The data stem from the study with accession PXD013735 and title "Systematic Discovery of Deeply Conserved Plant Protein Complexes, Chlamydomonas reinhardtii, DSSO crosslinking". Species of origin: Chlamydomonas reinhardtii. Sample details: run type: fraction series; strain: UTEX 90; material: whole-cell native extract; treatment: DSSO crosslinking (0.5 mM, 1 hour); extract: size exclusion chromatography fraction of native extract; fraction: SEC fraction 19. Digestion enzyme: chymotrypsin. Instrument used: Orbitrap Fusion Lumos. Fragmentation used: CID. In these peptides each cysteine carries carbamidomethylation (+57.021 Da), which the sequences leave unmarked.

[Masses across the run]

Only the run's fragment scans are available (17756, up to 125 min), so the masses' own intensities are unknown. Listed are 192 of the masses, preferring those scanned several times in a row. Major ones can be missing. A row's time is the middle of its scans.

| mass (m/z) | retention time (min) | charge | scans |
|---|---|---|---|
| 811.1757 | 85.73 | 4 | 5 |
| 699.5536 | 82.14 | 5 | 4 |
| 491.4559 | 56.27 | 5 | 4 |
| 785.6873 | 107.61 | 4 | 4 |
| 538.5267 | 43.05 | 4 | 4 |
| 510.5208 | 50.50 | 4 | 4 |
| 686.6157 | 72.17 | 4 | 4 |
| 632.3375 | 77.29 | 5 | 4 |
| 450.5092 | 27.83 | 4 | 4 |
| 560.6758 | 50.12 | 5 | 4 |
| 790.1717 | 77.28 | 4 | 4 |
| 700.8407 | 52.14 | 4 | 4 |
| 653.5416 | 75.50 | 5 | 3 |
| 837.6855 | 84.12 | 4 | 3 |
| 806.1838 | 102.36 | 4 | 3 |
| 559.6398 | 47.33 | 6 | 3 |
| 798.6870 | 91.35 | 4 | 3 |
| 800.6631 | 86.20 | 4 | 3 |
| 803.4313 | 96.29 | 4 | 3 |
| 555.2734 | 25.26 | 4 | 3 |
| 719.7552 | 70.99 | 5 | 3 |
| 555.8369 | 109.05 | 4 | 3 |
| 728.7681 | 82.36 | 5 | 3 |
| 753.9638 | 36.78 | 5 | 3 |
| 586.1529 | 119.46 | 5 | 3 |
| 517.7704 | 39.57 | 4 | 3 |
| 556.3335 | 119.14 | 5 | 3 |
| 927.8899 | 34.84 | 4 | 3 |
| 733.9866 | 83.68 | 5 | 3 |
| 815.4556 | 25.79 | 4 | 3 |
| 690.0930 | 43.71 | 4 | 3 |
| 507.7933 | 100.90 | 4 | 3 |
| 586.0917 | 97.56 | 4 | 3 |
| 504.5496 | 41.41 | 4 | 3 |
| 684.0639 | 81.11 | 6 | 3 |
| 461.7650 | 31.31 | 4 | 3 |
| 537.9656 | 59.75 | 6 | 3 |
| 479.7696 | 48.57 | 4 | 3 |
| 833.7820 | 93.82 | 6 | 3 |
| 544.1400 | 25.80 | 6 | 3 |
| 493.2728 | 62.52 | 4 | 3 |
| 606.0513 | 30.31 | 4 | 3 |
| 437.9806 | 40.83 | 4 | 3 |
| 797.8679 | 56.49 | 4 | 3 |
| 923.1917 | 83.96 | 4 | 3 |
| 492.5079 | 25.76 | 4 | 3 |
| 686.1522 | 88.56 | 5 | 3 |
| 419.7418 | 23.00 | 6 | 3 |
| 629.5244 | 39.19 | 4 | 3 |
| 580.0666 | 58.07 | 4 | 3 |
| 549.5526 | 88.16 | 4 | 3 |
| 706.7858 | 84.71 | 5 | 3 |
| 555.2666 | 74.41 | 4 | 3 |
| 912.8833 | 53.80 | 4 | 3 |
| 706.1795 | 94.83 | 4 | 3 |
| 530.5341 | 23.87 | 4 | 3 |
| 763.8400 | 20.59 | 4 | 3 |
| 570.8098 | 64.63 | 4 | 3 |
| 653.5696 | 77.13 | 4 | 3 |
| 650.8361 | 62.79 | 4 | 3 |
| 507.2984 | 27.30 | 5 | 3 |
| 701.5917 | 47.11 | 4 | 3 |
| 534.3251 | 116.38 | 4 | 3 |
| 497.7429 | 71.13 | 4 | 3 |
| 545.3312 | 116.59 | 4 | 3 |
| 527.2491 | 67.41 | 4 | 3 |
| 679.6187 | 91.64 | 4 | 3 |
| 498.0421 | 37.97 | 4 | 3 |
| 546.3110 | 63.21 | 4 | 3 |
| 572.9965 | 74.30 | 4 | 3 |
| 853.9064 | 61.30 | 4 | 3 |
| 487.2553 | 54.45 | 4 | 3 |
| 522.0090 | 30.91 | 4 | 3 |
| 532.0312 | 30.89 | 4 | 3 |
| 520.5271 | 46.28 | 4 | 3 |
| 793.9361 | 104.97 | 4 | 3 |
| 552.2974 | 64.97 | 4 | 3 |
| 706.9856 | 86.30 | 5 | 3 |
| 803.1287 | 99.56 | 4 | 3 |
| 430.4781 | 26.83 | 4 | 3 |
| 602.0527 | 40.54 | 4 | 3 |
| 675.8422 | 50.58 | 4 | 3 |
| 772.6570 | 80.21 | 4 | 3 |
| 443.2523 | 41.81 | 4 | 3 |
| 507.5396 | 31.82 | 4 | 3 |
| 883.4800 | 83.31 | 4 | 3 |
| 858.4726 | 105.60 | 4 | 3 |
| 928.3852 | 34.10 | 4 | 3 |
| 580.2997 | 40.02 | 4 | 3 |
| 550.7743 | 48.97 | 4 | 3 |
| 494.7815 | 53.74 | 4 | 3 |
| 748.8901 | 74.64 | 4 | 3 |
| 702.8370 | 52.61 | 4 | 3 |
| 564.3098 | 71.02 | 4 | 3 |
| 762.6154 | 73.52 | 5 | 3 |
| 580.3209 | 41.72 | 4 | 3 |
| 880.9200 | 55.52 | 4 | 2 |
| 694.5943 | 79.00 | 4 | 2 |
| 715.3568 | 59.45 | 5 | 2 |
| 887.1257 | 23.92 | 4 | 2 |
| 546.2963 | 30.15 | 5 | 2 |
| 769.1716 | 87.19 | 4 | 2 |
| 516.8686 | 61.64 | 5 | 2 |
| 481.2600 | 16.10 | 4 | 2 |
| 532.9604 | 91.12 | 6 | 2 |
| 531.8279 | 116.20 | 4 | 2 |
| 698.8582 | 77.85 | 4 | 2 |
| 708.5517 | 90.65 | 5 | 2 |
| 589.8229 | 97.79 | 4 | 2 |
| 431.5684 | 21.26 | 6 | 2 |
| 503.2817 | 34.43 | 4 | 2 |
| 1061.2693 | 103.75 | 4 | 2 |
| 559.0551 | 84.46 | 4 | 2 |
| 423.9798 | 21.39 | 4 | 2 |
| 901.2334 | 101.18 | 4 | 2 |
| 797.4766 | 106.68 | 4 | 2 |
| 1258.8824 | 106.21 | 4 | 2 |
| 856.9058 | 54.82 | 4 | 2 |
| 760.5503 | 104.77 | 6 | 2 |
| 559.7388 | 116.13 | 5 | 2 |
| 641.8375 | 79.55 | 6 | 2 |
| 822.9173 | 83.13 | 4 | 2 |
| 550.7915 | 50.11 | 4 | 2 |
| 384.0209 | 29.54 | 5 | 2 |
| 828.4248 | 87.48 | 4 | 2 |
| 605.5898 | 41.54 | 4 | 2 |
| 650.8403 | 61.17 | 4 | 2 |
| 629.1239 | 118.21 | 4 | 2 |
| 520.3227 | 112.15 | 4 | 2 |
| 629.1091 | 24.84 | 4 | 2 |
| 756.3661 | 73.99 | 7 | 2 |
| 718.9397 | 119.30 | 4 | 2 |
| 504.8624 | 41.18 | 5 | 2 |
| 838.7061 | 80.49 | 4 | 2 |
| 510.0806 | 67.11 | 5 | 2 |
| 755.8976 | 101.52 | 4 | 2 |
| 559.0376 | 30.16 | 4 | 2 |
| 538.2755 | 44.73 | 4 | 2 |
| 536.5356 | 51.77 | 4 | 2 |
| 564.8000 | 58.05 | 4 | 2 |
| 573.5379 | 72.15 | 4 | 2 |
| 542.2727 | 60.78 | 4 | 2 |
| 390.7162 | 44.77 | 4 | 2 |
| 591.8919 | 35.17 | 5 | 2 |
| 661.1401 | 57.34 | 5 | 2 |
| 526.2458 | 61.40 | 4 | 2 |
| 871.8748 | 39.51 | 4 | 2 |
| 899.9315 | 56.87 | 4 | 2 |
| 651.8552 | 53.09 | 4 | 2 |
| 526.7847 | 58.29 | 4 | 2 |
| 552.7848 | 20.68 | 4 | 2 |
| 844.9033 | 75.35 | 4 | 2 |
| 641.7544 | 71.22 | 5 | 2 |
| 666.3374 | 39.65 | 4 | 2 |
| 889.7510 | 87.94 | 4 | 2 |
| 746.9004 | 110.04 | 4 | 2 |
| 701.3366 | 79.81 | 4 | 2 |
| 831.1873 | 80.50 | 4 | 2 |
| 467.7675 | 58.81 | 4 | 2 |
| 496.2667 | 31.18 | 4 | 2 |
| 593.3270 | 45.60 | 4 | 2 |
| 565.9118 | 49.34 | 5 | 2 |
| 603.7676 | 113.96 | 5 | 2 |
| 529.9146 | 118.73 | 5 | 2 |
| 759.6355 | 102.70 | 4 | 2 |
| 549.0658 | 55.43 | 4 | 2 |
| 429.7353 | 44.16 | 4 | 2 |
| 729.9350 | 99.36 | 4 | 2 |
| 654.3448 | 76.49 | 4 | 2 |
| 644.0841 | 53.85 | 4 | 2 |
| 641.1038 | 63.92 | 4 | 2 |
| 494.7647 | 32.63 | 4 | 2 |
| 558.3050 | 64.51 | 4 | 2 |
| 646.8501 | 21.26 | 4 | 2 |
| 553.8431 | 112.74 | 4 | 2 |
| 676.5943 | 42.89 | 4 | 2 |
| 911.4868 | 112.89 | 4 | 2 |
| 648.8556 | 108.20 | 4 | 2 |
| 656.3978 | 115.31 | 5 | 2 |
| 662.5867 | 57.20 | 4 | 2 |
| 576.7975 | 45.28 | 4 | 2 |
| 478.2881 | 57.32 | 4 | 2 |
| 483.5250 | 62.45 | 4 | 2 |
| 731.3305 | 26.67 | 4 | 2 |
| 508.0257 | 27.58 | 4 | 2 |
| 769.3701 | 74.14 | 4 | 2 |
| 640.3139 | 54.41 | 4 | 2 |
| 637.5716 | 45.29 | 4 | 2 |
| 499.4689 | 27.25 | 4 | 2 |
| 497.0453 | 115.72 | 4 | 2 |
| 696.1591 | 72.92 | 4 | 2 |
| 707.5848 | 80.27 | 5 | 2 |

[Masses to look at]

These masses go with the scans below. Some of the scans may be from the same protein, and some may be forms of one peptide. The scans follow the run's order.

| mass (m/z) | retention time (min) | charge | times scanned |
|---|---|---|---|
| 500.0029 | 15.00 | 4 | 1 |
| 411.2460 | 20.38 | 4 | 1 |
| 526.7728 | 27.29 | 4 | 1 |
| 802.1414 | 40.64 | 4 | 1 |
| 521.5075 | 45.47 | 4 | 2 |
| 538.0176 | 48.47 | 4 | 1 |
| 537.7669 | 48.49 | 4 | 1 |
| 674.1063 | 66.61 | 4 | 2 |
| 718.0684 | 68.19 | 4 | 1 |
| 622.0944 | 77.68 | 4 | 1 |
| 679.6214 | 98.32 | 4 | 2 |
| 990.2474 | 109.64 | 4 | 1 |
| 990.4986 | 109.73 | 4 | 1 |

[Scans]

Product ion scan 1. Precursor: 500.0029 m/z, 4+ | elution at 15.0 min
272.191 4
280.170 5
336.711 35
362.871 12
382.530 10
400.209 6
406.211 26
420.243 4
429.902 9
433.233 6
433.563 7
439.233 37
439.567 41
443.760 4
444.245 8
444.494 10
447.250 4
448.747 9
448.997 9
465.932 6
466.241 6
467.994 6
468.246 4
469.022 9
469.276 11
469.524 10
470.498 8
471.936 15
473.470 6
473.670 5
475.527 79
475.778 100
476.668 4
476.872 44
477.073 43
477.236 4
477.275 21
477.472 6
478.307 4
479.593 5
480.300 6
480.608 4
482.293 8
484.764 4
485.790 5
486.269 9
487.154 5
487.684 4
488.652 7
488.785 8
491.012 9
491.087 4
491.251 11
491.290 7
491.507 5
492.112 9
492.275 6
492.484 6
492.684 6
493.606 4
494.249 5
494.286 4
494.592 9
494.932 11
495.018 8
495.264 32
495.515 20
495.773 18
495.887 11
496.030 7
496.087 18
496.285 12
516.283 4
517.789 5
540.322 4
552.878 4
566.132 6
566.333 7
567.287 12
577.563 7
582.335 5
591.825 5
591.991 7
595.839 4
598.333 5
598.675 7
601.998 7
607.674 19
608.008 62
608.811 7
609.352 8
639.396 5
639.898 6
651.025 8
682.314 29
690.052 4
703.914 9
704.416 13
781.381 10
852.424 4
Assignment: ERRPEPKHDAVDTGRAY, high, 90%
Source protein: FAD-binding domain-containing protein (CHLRE_01g026900v5, A0A2K3E6F5)
Interpreted peaks:
382.53 b9^3
406.21 b10^3
439.23 b11^3
439.57 b11^3 M+1
447.25 b7^2
466.24 y4
567.29 y5
608.81 b10^2
682.31 y6
781.38 y7
852.42 y8

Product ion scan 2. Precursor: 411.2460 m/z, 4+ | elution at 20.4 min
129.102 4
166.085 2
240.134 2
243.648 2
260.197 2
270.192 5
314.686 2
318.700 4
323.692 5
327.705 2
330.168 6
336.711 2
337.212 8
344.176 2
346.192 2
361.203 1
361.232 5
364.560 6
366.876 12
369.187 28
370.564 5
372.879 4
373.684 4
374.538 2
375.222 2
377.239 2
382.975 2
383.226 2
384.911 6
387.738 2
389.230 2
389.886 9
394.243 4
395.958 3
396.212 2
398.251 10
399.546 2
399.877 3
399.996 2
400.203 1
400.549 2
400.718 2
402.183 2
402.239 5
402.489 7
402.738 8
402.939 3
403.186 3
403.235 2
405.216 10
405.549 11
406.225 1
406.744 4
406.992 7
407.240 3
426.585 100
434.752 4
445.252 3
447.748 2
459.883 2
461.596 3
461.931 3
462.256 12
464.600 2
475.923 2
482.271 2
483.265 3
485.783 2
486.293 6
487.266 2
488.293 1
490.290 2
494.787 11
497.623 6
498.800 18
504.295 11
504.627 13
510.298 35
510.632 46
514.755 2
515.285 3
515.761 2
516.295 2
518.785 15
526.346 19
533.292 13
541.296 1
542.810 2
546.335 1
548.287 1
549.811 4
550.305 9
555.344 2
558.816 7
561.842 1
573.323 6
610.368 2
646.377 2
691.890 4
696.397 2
Assignment: RLQKQVDKLASDKL, very high, 99%
Source protein: Uncharacterized protein (CHLRE_06g282900v5, A8J246)
Interpreted peaks:
260.20 y2
270.19 b2
314.69 y6-H2O^2
318.70 b5-H2O^2
323.69 y6^2
327.71 b5^2
370.56 b9^3
372.88 y10^3
375.22 y3
377.24 b6^2
387.74 y7^2
394.24 b10^3
398.25 b3
406.74 p-H2O^4
406.99 p-NH3^4
407.24 p-NH3^4 M+1
434.75 b7^2
445.25 y8^2
461.60 b12^3
461.93 b12^3 M+1
462.26 y4
485.78 y9-H2O^2
490.29 b8-NH3^2
494.79 y9^2
498.80 b8^2
504.30 b13^3
504.63 b13^3 M+1
515.29 y5-H2O
526.35 b4
533.29 y5
546.34 b9-H2O^2
549.81 y10-H2O^2
550.31 y10-NH3^2
555.34 b9^2
558.82 y10^2
646.38 y6
691.89 b12^2

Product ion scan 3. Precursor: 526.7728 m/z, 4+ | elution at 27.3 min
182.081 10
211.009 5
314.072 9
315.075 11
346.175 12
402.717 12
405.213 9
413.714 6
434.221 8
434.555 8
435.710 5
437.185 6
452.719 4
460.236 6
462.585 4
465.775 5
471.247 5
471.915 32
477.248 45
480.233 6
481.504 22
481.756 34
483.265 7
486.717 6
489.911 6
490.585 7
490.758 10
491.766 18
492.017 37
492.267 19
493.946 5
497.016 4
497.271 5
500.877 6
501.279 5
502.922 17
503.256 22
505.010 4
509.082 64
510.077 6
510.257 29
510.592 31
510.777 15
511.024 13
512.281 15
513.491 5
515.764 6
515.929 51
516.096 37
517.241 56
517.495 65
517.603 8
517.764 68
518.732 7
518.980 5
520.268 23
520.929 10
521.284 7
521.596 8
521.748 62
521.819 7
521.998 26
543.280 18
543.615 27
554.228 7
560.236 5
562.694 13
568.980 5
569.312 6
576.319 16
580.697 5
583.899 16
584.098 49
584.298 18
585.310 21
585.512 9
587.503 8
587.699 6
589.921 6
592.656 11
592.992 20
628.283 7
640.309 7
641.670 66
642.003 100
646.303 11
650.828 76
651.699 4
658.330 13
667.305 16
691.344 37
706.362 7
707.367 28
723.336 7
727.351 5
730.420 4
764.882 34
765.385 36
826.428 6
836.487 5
Assignment: KKDTGDTRETPAIDVCKGL, high, 90%
Source protein: UDP-glucose 6-dehydrogenase (CHLRE_06g278185v5, A8J914)
Interpreted peaks:
346.18 y6^2
402.72 y7^2
434.22 b12^3
434.56 b12^3 M+1
471.92 b13^3
477.25 y4
510.26 b14^3
510.59 b14^3 M+1
512.28 b5-H2O
543.28 b15^3
543.62 b15^3 M+1
576.32 y5
650.83 b12^2
658.33 b18^3
691.34 y6
707.37 b13^2
764.88 b14^2
765.39 b14^2 M+1

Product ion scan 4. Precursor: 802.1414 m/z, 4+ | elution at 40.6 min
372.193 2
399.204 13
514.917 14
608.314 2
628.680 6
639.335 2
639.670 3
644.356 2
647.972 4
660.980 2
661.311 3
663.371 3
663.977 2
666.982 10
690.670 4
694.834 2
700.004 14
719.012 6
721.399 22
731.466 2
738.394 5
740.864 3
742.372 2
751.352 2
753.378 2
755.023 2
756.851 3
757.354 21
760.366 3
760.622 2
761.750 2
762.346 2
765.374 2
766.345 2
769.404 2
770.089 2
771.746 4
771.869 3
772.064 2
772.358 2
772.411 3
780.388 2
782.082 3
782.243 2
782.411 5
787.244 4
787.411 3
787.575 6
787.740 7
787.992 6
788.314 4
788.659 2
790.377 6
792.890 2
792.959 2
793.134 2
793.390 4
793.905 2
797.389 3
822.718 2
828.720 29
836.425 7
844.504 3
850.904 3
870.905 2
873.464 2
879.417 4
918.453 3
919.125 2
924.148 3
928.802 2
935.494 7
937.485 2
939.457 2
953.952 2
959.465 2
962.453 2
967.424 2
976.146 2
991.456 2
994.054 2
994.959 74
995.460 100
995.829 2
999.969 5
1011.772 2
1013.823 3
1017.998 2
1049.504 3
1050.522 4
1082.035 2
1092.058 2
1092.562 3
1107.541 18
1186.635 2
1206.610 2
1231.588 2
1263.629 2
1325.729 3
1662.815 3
Assignment: RRATEEGSGAAARGGDSAGPSGVGDVDLRATGGF picked at isotope +1, high, 90%
Source protein: Kinesin-like protein KLP1 (KLP1, P46870)
Interpreted peaks:
372.19 b6^2
514.92 b16^3
608.31 y6
647.97 b21^3
666.98 b22^3
700.00 b23^3
719.01 b24^3
721.40 y7
757.35 b25^3
771.87 b16^2
790.38 b26^3
797.39 p-H2O^4
828.72 b27^3
836.43 y8
850.90 b18^2
870.91 b19-NH3^2
879.42 b19^2
918.45 b29^3
935.49 y9
962.45 b21-H2O^2
991.46 b22-NH3^2
999.97 b22^2
1013.82 b33^3
1049.50 b23^2
1050.52 y10
1107.54 y11
1206.61 y12
1231.59 y28^2
1263.63 y13
1662.82 y18

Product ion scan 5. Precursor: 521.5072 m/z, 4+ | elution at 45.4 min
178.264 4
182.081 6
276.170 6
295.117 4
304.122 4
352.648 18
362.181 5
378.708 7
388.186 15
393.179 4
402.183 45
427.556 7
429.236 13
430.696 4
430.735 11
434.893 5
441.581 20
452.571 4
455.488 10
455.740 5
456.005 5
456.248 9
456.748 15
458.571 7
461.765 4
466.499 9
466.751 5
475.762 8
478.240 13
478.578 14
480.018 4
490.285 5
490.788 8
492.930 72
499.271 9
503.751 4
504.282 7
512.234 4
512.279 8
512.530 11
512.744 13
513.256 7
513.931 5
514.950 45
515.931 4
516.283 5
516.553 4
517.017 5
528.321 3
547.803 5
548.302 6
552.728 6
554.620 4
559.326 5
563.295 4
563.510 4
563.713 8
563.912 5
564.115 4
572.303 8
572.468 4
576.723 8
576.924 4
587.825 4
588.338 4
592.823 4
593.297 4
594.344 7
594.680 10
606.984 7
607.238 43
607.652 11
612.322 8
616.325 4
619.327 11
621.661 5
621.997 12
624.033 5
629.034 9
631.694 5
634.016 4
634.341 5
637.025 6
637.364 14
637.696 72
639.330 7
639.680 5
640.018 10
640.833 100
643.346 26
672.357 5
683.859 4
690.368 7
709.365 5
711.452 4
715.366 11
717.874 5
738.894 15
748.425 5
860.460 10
Assignment: KM[+15.9949]DSEPVGEDLRSTIRAY, high, 90%
Source protein: Uncharacterized protein (CHLRE_01g054850v5, A0A2K3E8A6)
Interpreted peaks:
182.08 y1
295.12 b5-H2O^2
304.12 b5^2
352.65 b6^2
393.18 b7-H2O^2
402.18 b7^2
427.56 y11^3
430.70 b8^2
490.29 y8^2
492.93 y13^3
547.80 y9^2
548.30 y9^2 M+1
552.73 b10^2
607.24 b5
612.32 y10^2
640.83 y11^2
690.37 y12^2
738.89 y13^2

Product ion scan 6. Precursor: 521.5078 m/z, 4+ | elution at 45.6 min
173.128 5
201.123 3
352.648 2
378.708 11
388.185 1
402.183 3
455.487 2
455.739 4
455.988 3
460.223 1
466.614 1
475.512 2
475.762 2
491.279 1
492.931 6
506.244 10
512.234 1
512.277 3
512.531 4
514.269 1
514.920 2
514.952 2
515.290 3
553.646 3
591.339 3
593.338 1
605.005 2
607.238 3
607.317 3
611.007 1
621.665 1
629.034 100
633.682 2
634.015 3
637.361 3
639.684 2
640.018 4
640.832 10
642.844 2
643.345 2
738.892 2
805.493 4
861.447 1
Same precursor as scan 5 and at about the same time. The peaks in common include that scan's b5, b6^2, b7^2, y11^2, y13^2 and y13^3.
Assignment: KM[+15.9949]DSEPVGEDLRSTIRAY, low, 60% / another sequence or form, low, 40%
Source protein: Uncharacterized protein (CHLRE_01g054850v5, A0A2K3E8A6), if the peptide is right
Interpreted peaks:
352.65 b6^2
402.18 b7^2
492.93 y13^3
607.24 b5
640.83 y11^2
738.89 y13^2

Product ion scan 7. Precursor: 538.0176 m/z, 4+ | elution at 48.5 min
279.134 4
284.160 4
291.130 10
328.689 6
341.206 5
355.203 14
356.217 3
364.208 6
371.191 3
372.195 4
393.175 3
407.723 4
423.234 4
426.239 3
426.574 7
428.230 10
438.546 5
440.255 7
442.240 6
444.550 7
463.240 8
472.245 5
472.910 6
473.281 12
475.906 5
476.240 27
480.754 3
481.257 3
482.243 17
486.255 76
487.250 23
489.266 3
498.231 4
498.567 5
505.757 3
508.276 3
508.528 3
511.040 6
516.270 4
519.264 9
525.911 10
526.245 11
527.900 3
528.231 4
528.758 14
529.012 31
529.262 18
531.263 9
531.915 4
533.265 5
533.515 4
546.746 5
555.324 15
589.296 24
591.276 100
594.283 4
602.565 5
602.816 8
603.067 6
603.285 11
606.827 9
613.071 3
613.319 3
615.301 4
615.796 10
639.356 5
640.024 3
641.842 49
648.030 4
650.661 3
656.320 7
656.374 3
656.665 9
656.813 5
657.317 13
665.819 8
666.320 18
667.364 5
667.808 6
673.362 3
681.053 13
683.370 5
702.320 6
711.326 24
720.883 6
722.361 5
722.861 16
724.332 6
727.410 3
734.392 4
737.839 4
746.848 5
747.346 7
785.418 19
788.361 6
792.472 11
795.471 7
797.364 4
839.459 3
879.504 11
Assignment: RDLGITASELQHGDGM[+15.9949]RIY picked at isotope +1, high, 90%
Source protein: Uncharacterized protein (CHLRE_06g282900v5, A8J246)
Interpreted peaks:
328.69 b6^2
355.20 b7-H2O^2
364.21 b7^2
407.72 b8^2
442.24 b4
463.24 b9-H2O^2
472.25 b9^2
498.23 y13^3
498.57 y13^3 M+1
531.92 y14^3
533.27 p-H2O^4
533.52 p-NH3^4
546.75 y9^2
555.32 b5
594.28 y10-H2O^2
603.29 y10^2
656.37 b6
667.81 y11^2
702.32 y12-H2O^2
711.33 y12^2
727.41 b7
737.84 y13-H2O^2
746.85 y13^2
747.35 y13^2 M+1
788.36 y14-H2O^2
797.36 y14^2

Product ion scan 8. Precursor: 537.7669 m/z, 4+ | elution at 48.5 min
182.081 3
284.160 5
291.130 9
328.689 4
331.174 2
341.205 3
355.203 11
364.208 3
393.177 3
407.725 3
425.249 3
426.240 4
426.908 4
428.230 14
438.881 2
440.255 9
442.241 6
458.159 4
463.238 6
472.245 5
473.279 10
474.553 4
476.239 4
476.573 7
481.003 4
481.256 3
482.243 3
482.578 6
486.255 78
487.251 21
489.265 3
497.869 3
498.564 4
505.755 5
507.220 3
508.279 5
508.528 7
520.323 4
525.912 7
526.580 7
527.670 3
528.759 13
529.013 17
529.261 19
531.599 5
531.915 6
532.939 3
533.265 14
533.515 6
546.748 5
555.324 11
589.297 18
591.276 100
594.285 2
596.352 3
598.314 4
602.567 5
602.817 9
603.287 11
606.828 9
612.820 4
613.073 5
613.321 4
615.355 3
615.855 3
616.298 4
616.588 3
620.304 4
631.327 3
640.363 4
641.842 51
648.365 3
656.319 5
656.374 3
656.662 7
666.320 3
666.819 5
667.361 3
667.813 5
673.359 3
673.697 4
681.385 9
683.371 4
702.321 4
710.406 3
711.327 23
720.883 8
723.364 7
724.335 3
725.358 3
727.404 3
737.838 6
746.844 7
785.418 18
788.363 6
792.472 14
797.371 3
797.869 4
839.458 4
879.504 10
Assignment: RDLGITASELQHGDGM[+15.9949]RIY, high, 90%
Source protein: Uncharacterized protein (CHLRE_06g282900v5, A8J246)
Interpreted peaks:
182.08 y1
328.69 b6^2
355.20 b7-H2O^2
364.21 b7^2
407.73 b8^2
442.24 b4
463.24 b9-H2O^2
472.25 b9^2
474.55 y12^3
531.92 y14^3
533.27 p-H2O^4
533.52 p-NH3^4
546.75 y9^2
555.32 b5
594.29 y10-H2O^2
603.29 y10^2
656.37 b6
667.81 y11^2
702.32 y12-H2O^2
711.33 y12^2
727.40 b7
737.84 y13-H2O^2
746.84 y13^2
788.36 y14-H2O^2
797.37 y14^2
797.87 y14^2 M+1

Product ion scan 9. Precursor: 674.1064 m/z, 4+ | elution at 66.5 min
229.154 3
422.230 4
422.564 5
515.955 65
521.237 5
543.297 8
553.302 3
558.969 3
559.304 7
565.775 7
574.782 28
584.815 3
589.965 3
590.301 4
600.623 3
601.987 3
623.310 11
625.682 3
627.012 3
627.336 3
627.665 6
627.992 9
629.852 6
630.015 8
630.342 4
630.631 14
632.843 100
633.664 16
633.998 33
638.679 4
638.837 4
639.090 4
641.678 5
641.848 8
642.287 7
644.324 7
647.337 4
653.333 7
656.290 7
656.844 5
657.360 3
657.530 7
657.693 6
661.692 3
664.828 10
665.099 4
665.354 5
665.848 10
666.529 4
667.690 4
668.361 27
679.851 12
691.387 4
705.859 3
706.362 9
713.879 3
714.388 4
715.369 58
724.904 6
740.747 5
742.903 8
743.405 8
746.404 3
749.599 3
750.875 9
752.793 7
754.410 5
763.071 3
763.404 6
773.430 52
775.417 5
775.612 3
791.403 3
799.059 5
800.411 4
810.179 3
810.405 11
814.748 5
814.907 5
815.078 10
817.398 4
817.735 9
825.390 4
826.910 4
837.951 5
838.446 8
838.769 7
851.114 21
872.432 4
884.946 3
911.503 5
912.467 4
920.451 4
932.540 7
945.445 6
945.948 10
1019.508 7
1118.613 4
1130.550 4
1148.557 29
Assignment: AASDEPHLVVEPLAPPPGAKAGERVW, high, 90%
Source protein: Glutamyl-tRNA(Gln) amidotransferase subunit C, chloroplastic/mitochondrial (GATC, A0A2K3DGR2)
Interpreted peaks:
422.23 y12^3
422.56 y12^3 M+1
515.96 y15^3
558.97 y16^3
565.78 b11-H2O^2
574.78 b11^2
623.31 b12^2
632.84 y12^2
668.36 y13^2
679.85 b13^2
706.36 b14-H2O^2
715.37 b14^2
724.90 y14^2
740.75 y21^3
773.43 y15^2
837.95 y16^2
838.45 y16^2 M+1
851.11 y24^3
920.45 b9
1019.51 b10
1130.55 b11-H2O
1148.56 b11

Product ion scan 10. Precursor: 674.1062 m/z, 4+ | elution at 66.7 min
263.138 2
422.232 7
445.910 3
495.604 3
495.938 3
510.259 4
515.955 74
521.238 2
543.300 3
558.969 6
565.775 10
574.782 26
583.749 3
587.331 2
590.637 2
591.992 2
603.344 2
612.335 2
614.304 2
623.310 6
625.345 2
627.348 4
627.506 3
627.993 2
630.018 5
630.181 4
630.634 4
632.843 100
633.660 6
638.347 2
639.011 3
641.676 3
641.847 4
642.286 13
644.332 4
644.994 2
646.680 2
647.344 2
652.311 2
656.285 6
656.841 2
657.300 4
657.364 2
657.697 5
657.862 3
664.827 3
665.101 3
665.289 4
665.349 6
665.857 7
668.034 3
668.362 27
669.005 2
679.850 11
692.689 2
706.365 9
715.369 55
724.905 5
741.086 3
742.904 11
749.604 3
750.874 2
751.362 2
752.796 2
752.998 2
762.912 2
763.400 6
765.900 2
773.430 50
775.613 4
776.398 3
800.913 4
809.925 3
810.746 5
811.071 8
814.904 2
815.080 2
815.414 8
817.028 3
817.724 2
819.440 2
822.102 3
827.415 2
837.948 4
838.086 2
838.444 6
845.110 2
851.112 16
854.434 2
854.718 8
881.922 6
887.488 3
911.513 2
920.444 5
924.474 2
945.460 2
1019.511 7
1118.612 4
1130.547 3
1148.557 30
The same precursor as scan 9 and at about the same time. Shared peaks include that scan's y12^3, y13^2, y14^2, y15^2, y15^3, y16^2, y16^3 and y24^3.
Assignment: AASDEPHLVVEPLAPPPGAKAGERVW, high, 90%
Source protein: Glutamyl-tRNA(Gln) amidotransferase subunit C, chloroplastic/mitochondrial (GATC, A0A2K3DGR2)
Interpreted peaks:
422.23 y12^3
445.91 y13^3
510.26 b10^2
515.96 y15^3
558.97 y16^3
565.78 b11-H2O^2
574.78 b11^2
591.99 y17^3
614.30 b12-H2O^2
623.31 b12^2
632.84 y12^2
668.36 y13^2
679.85 b13^2
706.37 b14-H2O^2
715.37 b14^2
724.91 y14^2
773.43 y15^2
822.10 y23^3
837.95 y16^2
838.44 y16^2 M+1
851.11 y24^3
887.49 y17^2
920.44 b9
1019.51 b10
1130.55 b11-H2O
1148.56 b11

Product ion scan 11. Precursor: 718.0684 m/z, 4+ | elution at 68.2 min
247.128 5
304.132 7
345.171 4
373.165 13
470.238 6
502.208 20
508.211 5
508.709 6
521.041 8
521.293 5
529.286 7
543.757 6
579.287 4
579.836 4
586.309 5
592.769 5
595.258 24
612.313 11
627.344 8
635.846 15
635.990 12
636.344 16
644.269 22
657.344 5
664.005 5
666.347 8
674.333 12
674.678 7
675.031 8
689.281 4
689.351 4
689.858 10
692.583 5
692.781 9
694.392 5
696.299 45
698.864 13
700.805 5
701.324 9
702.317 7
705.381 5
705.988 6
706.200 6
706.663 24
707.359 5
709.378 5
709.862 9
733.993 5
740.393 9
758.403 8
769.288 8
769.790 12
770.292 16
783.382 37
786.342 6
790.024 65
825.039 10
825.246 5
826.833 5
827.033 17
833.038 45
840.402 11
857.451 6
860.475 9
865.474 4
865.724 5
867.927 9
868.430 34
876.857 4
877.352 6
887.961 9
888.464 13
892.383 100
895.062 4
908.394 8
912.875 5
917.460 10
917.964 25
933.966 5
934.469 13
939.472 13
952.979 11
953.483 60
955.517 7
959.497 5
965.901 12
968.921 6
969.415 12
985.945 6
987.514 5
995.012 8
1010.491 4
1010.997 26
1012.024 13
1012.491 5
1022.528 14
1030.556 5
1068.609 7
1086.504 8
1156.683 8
Assignment: WWEPAIGVM[+15.9949]PDGNPCHAHPERAYY, high, 90%
Source protein: Uncharacterized protein (CHLRE_03g203569v5, A0A2K3DZN6)
Interpreted peaks:
304.13 internal-GVM[+15.9949]
345.17 a2
373.17 b2
502.21 b3
592.77 y21^4
595.26 y15^3
644.27 y16^3
696.30 y18^3
700.81 y11^2
701.32 y5
733.99 y19^3
783.38 b6
786.34 y13^2
790.02 y21^3
833.04 y22^3
840.40 b7
892.38 y15^2
895.06 y23^3
939.47 b8
965.90 y16^2
1086.50 b9

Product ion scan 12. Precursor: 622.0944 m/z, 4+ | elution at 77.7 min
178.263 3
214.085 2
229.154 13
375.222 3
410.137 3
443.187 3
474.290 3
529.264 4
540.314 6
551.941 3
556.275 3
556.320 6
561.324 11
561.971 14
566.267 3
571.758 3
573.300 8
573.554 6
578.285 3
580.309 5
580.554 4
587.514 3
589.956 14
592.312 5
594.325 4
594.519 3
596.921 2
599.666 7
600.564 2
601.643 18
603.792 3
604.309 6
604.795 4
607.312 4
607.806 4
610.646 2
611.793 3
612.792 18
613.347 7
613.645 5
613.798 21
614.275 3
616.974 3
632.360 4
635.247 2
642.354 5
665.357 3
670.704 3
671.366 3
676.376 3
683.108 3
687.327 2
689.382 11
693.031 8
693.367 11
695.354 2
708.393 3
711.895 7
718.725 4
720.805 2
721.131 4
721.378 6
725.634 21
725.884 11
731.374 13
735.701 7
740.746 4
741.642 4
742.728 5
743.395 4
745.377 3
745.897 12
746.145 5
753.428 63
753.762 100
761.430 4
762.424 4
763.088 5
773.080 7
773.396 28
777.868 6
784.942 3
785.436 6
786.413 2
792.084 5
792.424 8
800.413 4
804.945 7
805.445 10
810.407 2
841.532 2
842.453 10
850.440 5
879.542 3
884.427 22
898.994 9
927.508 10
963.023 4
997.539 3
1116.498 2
Assignment: SLQKEKADLQRTVADLGASVDKL, high, 90%
Source protein: Uncharacterized protein (CHLRE_06g282900v5, A8J246)
Interpreted peaks:
375.22 y3
474.29 y4
561.32 y5
561.97 b15^3
599.67 b16^3
632.36 y6
642.35 b18^3
671.37 b19^3
689.38 y7
742.73 b21^3
762.42 y21^3
784.94 b14^2
785.44 b14^2 M+1
842.45 b15^2
898.99 b16^2
927.51 b17^2
963.02 b18^2
997.54 b19-H2O^2

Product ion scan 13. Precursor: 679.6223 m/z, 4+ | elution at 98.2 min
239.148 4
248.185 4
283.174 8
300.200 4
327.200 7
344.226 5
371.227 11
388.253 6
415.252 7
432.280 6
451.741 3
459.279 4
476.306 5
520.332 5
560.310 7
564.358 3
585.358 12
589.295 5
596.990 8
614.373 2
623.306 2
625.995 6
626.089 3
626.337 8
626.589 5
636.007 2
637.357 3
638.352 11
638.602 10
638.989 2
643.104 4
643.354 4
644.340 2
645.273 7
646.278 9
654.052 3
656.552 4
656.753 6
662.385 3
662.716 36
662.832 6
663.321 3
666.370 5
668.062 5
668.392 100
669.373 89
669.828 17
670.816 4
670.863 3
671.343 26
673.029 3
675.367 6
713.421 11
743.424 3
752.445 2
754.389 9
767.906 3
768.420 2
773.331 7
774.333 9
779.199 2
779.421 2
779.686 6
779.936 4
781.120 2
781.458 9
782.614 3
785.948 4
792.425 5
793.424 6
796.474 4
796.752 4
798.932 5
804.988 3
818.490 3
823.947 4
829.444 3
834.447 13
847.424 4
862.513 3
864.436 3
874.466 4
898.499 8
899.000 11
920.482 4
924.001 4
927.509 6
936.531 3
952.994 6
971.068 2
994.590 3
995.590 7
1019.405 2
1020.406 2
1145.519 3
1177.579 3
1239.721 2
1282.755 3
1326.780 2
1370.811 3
Assignment: TLIKNEIDAALEREAKQIERLDF, high, 90%
Source protein: Uncharacterized protein (CHLRE_10g430350v5, A0A2K3D9T9)
Interpreted peaks:
451.74 y7-H2O^2
560.31 y9^2
596.99 y15^3
626.09 y21^4
673.03 y17^3
675.37 p-NH3^4
792.43 y6
796.75 y20^3
798.93 b14^2
823.95 y13^2
834.45 b15^2
898.50 b16^2
899.00 b16^2 M+1
920.48 y7
927.51 b8

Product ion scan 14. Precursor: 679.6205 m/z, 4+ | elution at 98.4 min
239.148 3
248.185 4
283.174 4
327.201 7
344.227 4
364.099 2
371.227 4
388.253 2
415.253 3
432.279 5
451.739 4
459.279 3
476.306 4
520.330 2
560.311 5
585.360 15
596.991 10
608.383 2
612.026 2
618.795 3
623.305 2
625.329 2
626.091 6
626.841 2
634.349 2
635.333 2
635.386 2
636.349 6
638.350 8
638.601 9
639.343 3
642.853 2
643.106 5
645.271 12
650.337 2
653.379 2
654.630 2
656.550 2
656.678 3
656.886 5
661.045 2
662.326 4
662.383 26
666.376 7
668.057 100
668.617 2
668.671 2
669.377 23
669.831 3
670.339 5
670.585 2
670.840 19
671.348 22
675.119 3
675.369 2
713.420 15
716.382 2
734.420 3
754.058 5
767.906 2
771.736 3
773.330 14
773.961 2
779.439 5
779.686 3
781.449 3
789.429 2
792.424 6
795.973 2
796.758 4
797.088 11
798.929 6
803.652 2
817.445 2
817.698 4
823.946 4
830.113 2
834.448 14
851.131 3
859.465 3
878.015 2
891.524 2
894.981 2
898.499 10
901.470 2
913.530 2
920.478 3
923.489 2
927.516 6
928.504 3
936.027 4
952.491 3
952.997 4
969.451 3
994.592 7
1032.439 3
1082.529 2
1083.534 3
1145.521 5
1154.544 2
Same precursor as scan 13 and at about the same time. Shared peaks include that scan's b16^2, y6, y7, y9^2, y13^2, y15^3, y20^3 and y21^4.
Assignment: TLIKNEIDAALEREAKQIERLDF, very high, 99%
Source protein: Uncharacterized protein (CHLRE_10g430350v5, A0A2K3D9T9)
Interpreted peaks:
451.74 y7-H2O^2
560.31 y9^2
596.99 y15^3
626.09 y21^4
635.33 y16^3
675.12 p-H2O^4
675.37 p-NH3^4
734.42 b13^2
754.06 y19^3
792.42 y6
796.76 y20^3
797.09 y20^3 M+1
798.93 b14^2
823.95 y13^2
834.45 b15^2
859.47 y14^2
894.98 y15^2
898.50 b16^2
920.48 y7
927.52 b8
952.49 y16^2
953.00 y16^2 M+1

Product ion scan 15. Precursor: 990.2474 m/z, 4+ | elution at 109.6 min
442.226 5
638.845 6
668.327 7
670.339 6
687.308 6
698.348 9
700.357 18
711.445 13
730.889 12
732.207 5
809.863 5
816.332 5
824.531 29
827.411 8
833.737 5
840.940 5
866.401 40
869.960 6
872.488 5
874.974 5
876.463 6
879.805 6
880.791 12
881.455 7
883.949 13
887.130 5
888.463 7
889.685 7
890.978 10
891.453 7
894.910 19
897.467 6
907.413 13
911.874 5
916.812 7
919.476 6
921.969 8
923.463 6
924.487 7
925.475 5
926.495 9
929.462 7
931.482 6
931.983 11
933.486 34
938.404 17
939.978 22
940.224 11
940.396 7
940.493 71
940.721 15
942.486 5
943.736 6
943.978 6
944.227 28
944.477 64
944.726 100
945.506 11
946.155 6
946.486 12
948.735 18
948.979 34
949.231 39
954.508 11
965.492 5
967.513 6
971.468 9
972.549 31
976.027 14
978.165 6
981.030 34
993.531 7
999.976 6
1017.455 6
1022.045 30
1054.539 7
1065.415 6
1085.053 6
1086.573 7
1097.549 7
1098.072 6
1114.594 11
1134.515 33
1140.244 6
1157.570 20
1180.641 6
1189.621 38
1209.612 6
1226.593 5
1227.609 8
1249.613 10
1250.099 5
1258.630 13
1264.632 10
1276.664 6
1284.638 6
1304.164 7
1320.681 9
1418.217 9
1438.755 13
Assignment: QVASCSSFAPVPDSANLGPLPAFPSPASPIQVVSGSASIF picked at isotope +1, low, 60% / another sequence or form, low, 40%
Source protein: Uncharacterized protein (CHLRE_07g346850v5, A0A2K3DKZ1), if the peptide is right
Interpreted peaks:
668.33 y7
938.40 b9
1017.46 b10-H2O
1134.52 b11

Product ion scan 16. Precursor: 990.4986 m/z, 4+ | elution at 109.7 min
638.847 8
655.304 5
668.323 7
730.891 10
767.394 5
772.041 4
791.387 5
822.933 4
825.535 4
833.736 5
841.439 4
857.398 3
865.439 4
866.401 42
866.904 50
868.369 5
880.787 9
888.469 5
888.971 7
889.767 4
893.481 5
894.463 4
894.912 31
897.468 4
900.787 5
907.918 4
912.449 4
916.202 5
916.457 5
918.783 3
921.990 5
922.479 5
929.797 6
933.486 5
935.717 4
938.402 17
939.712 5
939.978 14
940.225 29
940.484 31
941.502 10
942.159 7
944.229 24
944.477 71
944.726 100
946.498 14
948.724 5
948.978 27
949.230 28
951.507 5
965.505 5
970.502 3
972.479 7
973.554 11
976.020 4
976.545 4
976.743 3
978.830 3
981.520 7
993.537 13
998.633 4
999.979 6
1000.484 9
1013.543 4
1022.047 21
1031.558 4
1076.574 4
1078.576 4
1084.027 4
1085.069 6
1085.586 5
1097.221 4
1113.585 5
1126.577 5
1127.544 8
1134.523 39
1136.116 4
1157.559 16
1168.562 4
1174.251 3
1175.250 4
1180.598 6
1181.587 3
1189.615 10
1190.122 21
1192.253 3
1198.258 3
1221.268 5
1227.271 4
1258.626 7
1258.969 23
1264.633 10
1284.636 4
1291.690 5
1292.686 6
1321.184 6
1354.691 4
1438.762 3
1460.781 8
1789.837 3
Assignment: QVASCSSFAPVPDSANLGPLPAFPSPASPIQVVSGSASIF picked at isotope +2, low, 60% / another sequence or form, low, 40%
Source protein: Uncharacterized protein (CHLRE_07g346850v5, A0A2K3DKZ1), if the peptide is right
Interpreted peaks:
668.32 y7
767.39 y8
938.40 b9
1134.52 b11
1291.69 y13
1292.69 y13 M+1

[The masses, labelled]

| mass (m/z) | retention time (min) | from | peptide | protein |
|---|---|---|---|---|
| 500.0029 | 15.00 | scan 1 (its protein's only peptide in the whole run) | ERRPEPKHDAVDTGRAY | FAD-binding domain-containing protein (A0A2K3E6F5) (rests on one peptide) |
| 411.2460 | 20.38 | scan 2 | RLQKQVDKLASDKL | Uncharacterized protein (A8J246) |
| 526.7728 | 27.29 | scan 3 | KKDTGDTRETPAIDVCKGL | UDP-glucose 6-dehydrogenase (A8J914) |
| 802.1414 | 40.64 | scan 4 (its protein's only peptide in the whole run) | RRATEEGSGAAARGGDSAGPSGVGDVDLRATGGF picked at isotope +1 | KLP1 (rests on one peptide) |
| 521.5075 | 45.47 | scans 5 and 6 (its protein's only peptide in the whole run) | KM[+15.9949]DSEPVGEDLRSTIRAY | Uncharacterized protein (A0A2K3E8A6) (rests on one peptide) |
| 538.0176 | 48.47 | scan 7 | RDLGITASELQHGDGM[+15.9949]RIY picked at isotope +1 | Uncharacterized protein (A8J246) |
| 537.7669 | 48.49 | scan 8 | RDLGITASELQHGDGM[+15.9949]RIY | Uncharacterized protein (A8J246) |
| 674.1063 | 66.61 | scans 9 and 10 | AASDEPHLVVEPLAPPPGAKAGERVW | GATC |
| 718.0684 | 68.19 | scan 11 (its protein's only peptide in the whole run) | WWEPAIGVM[+15.9949]PDGNPCHAHPERAYY | Uncharacterized protein (A0A2K3DZN6) (rests on one peptide) |
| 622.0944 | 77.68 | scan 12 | SLQKEKADLQRTVADLGASVDKL | Uncharacterized protein (A8J246) |
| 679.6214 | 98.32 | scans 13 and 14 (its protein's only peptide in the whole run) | TLIKNEIDAALEREAKQIERLDF | Uncharacterized protein (A0A2K3D9T9) (rests on one peptide) |
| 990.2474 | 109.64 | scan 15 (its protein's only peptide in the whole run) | QVASCSSFAPVPDSANLGPLPAFPSPASPIQVVSGSASIF picked at isotope +1 (uncertain) | Uncharacterized protein (A0A2K3DKZ1), if the peptide is right (rests on one peptide) |
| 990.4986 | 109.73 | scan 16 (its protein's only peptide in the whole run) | QVASCSSFAPVPDSANLGPLPAFPSPASPIQVVSGSASIF picked at isotope +2 (uncertain) | Uncharacterized protein (A0A2K3DKZ1), if the peptide is right (rests on one peptide) |

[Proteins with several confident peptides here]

- Scans 2, 7, 8 and 12: 3 peptides of Uncharacterized protein (CHLRE_06g282900v5, A8J246). These scans cover residues 155-191 and 239-257 of its 335 residues.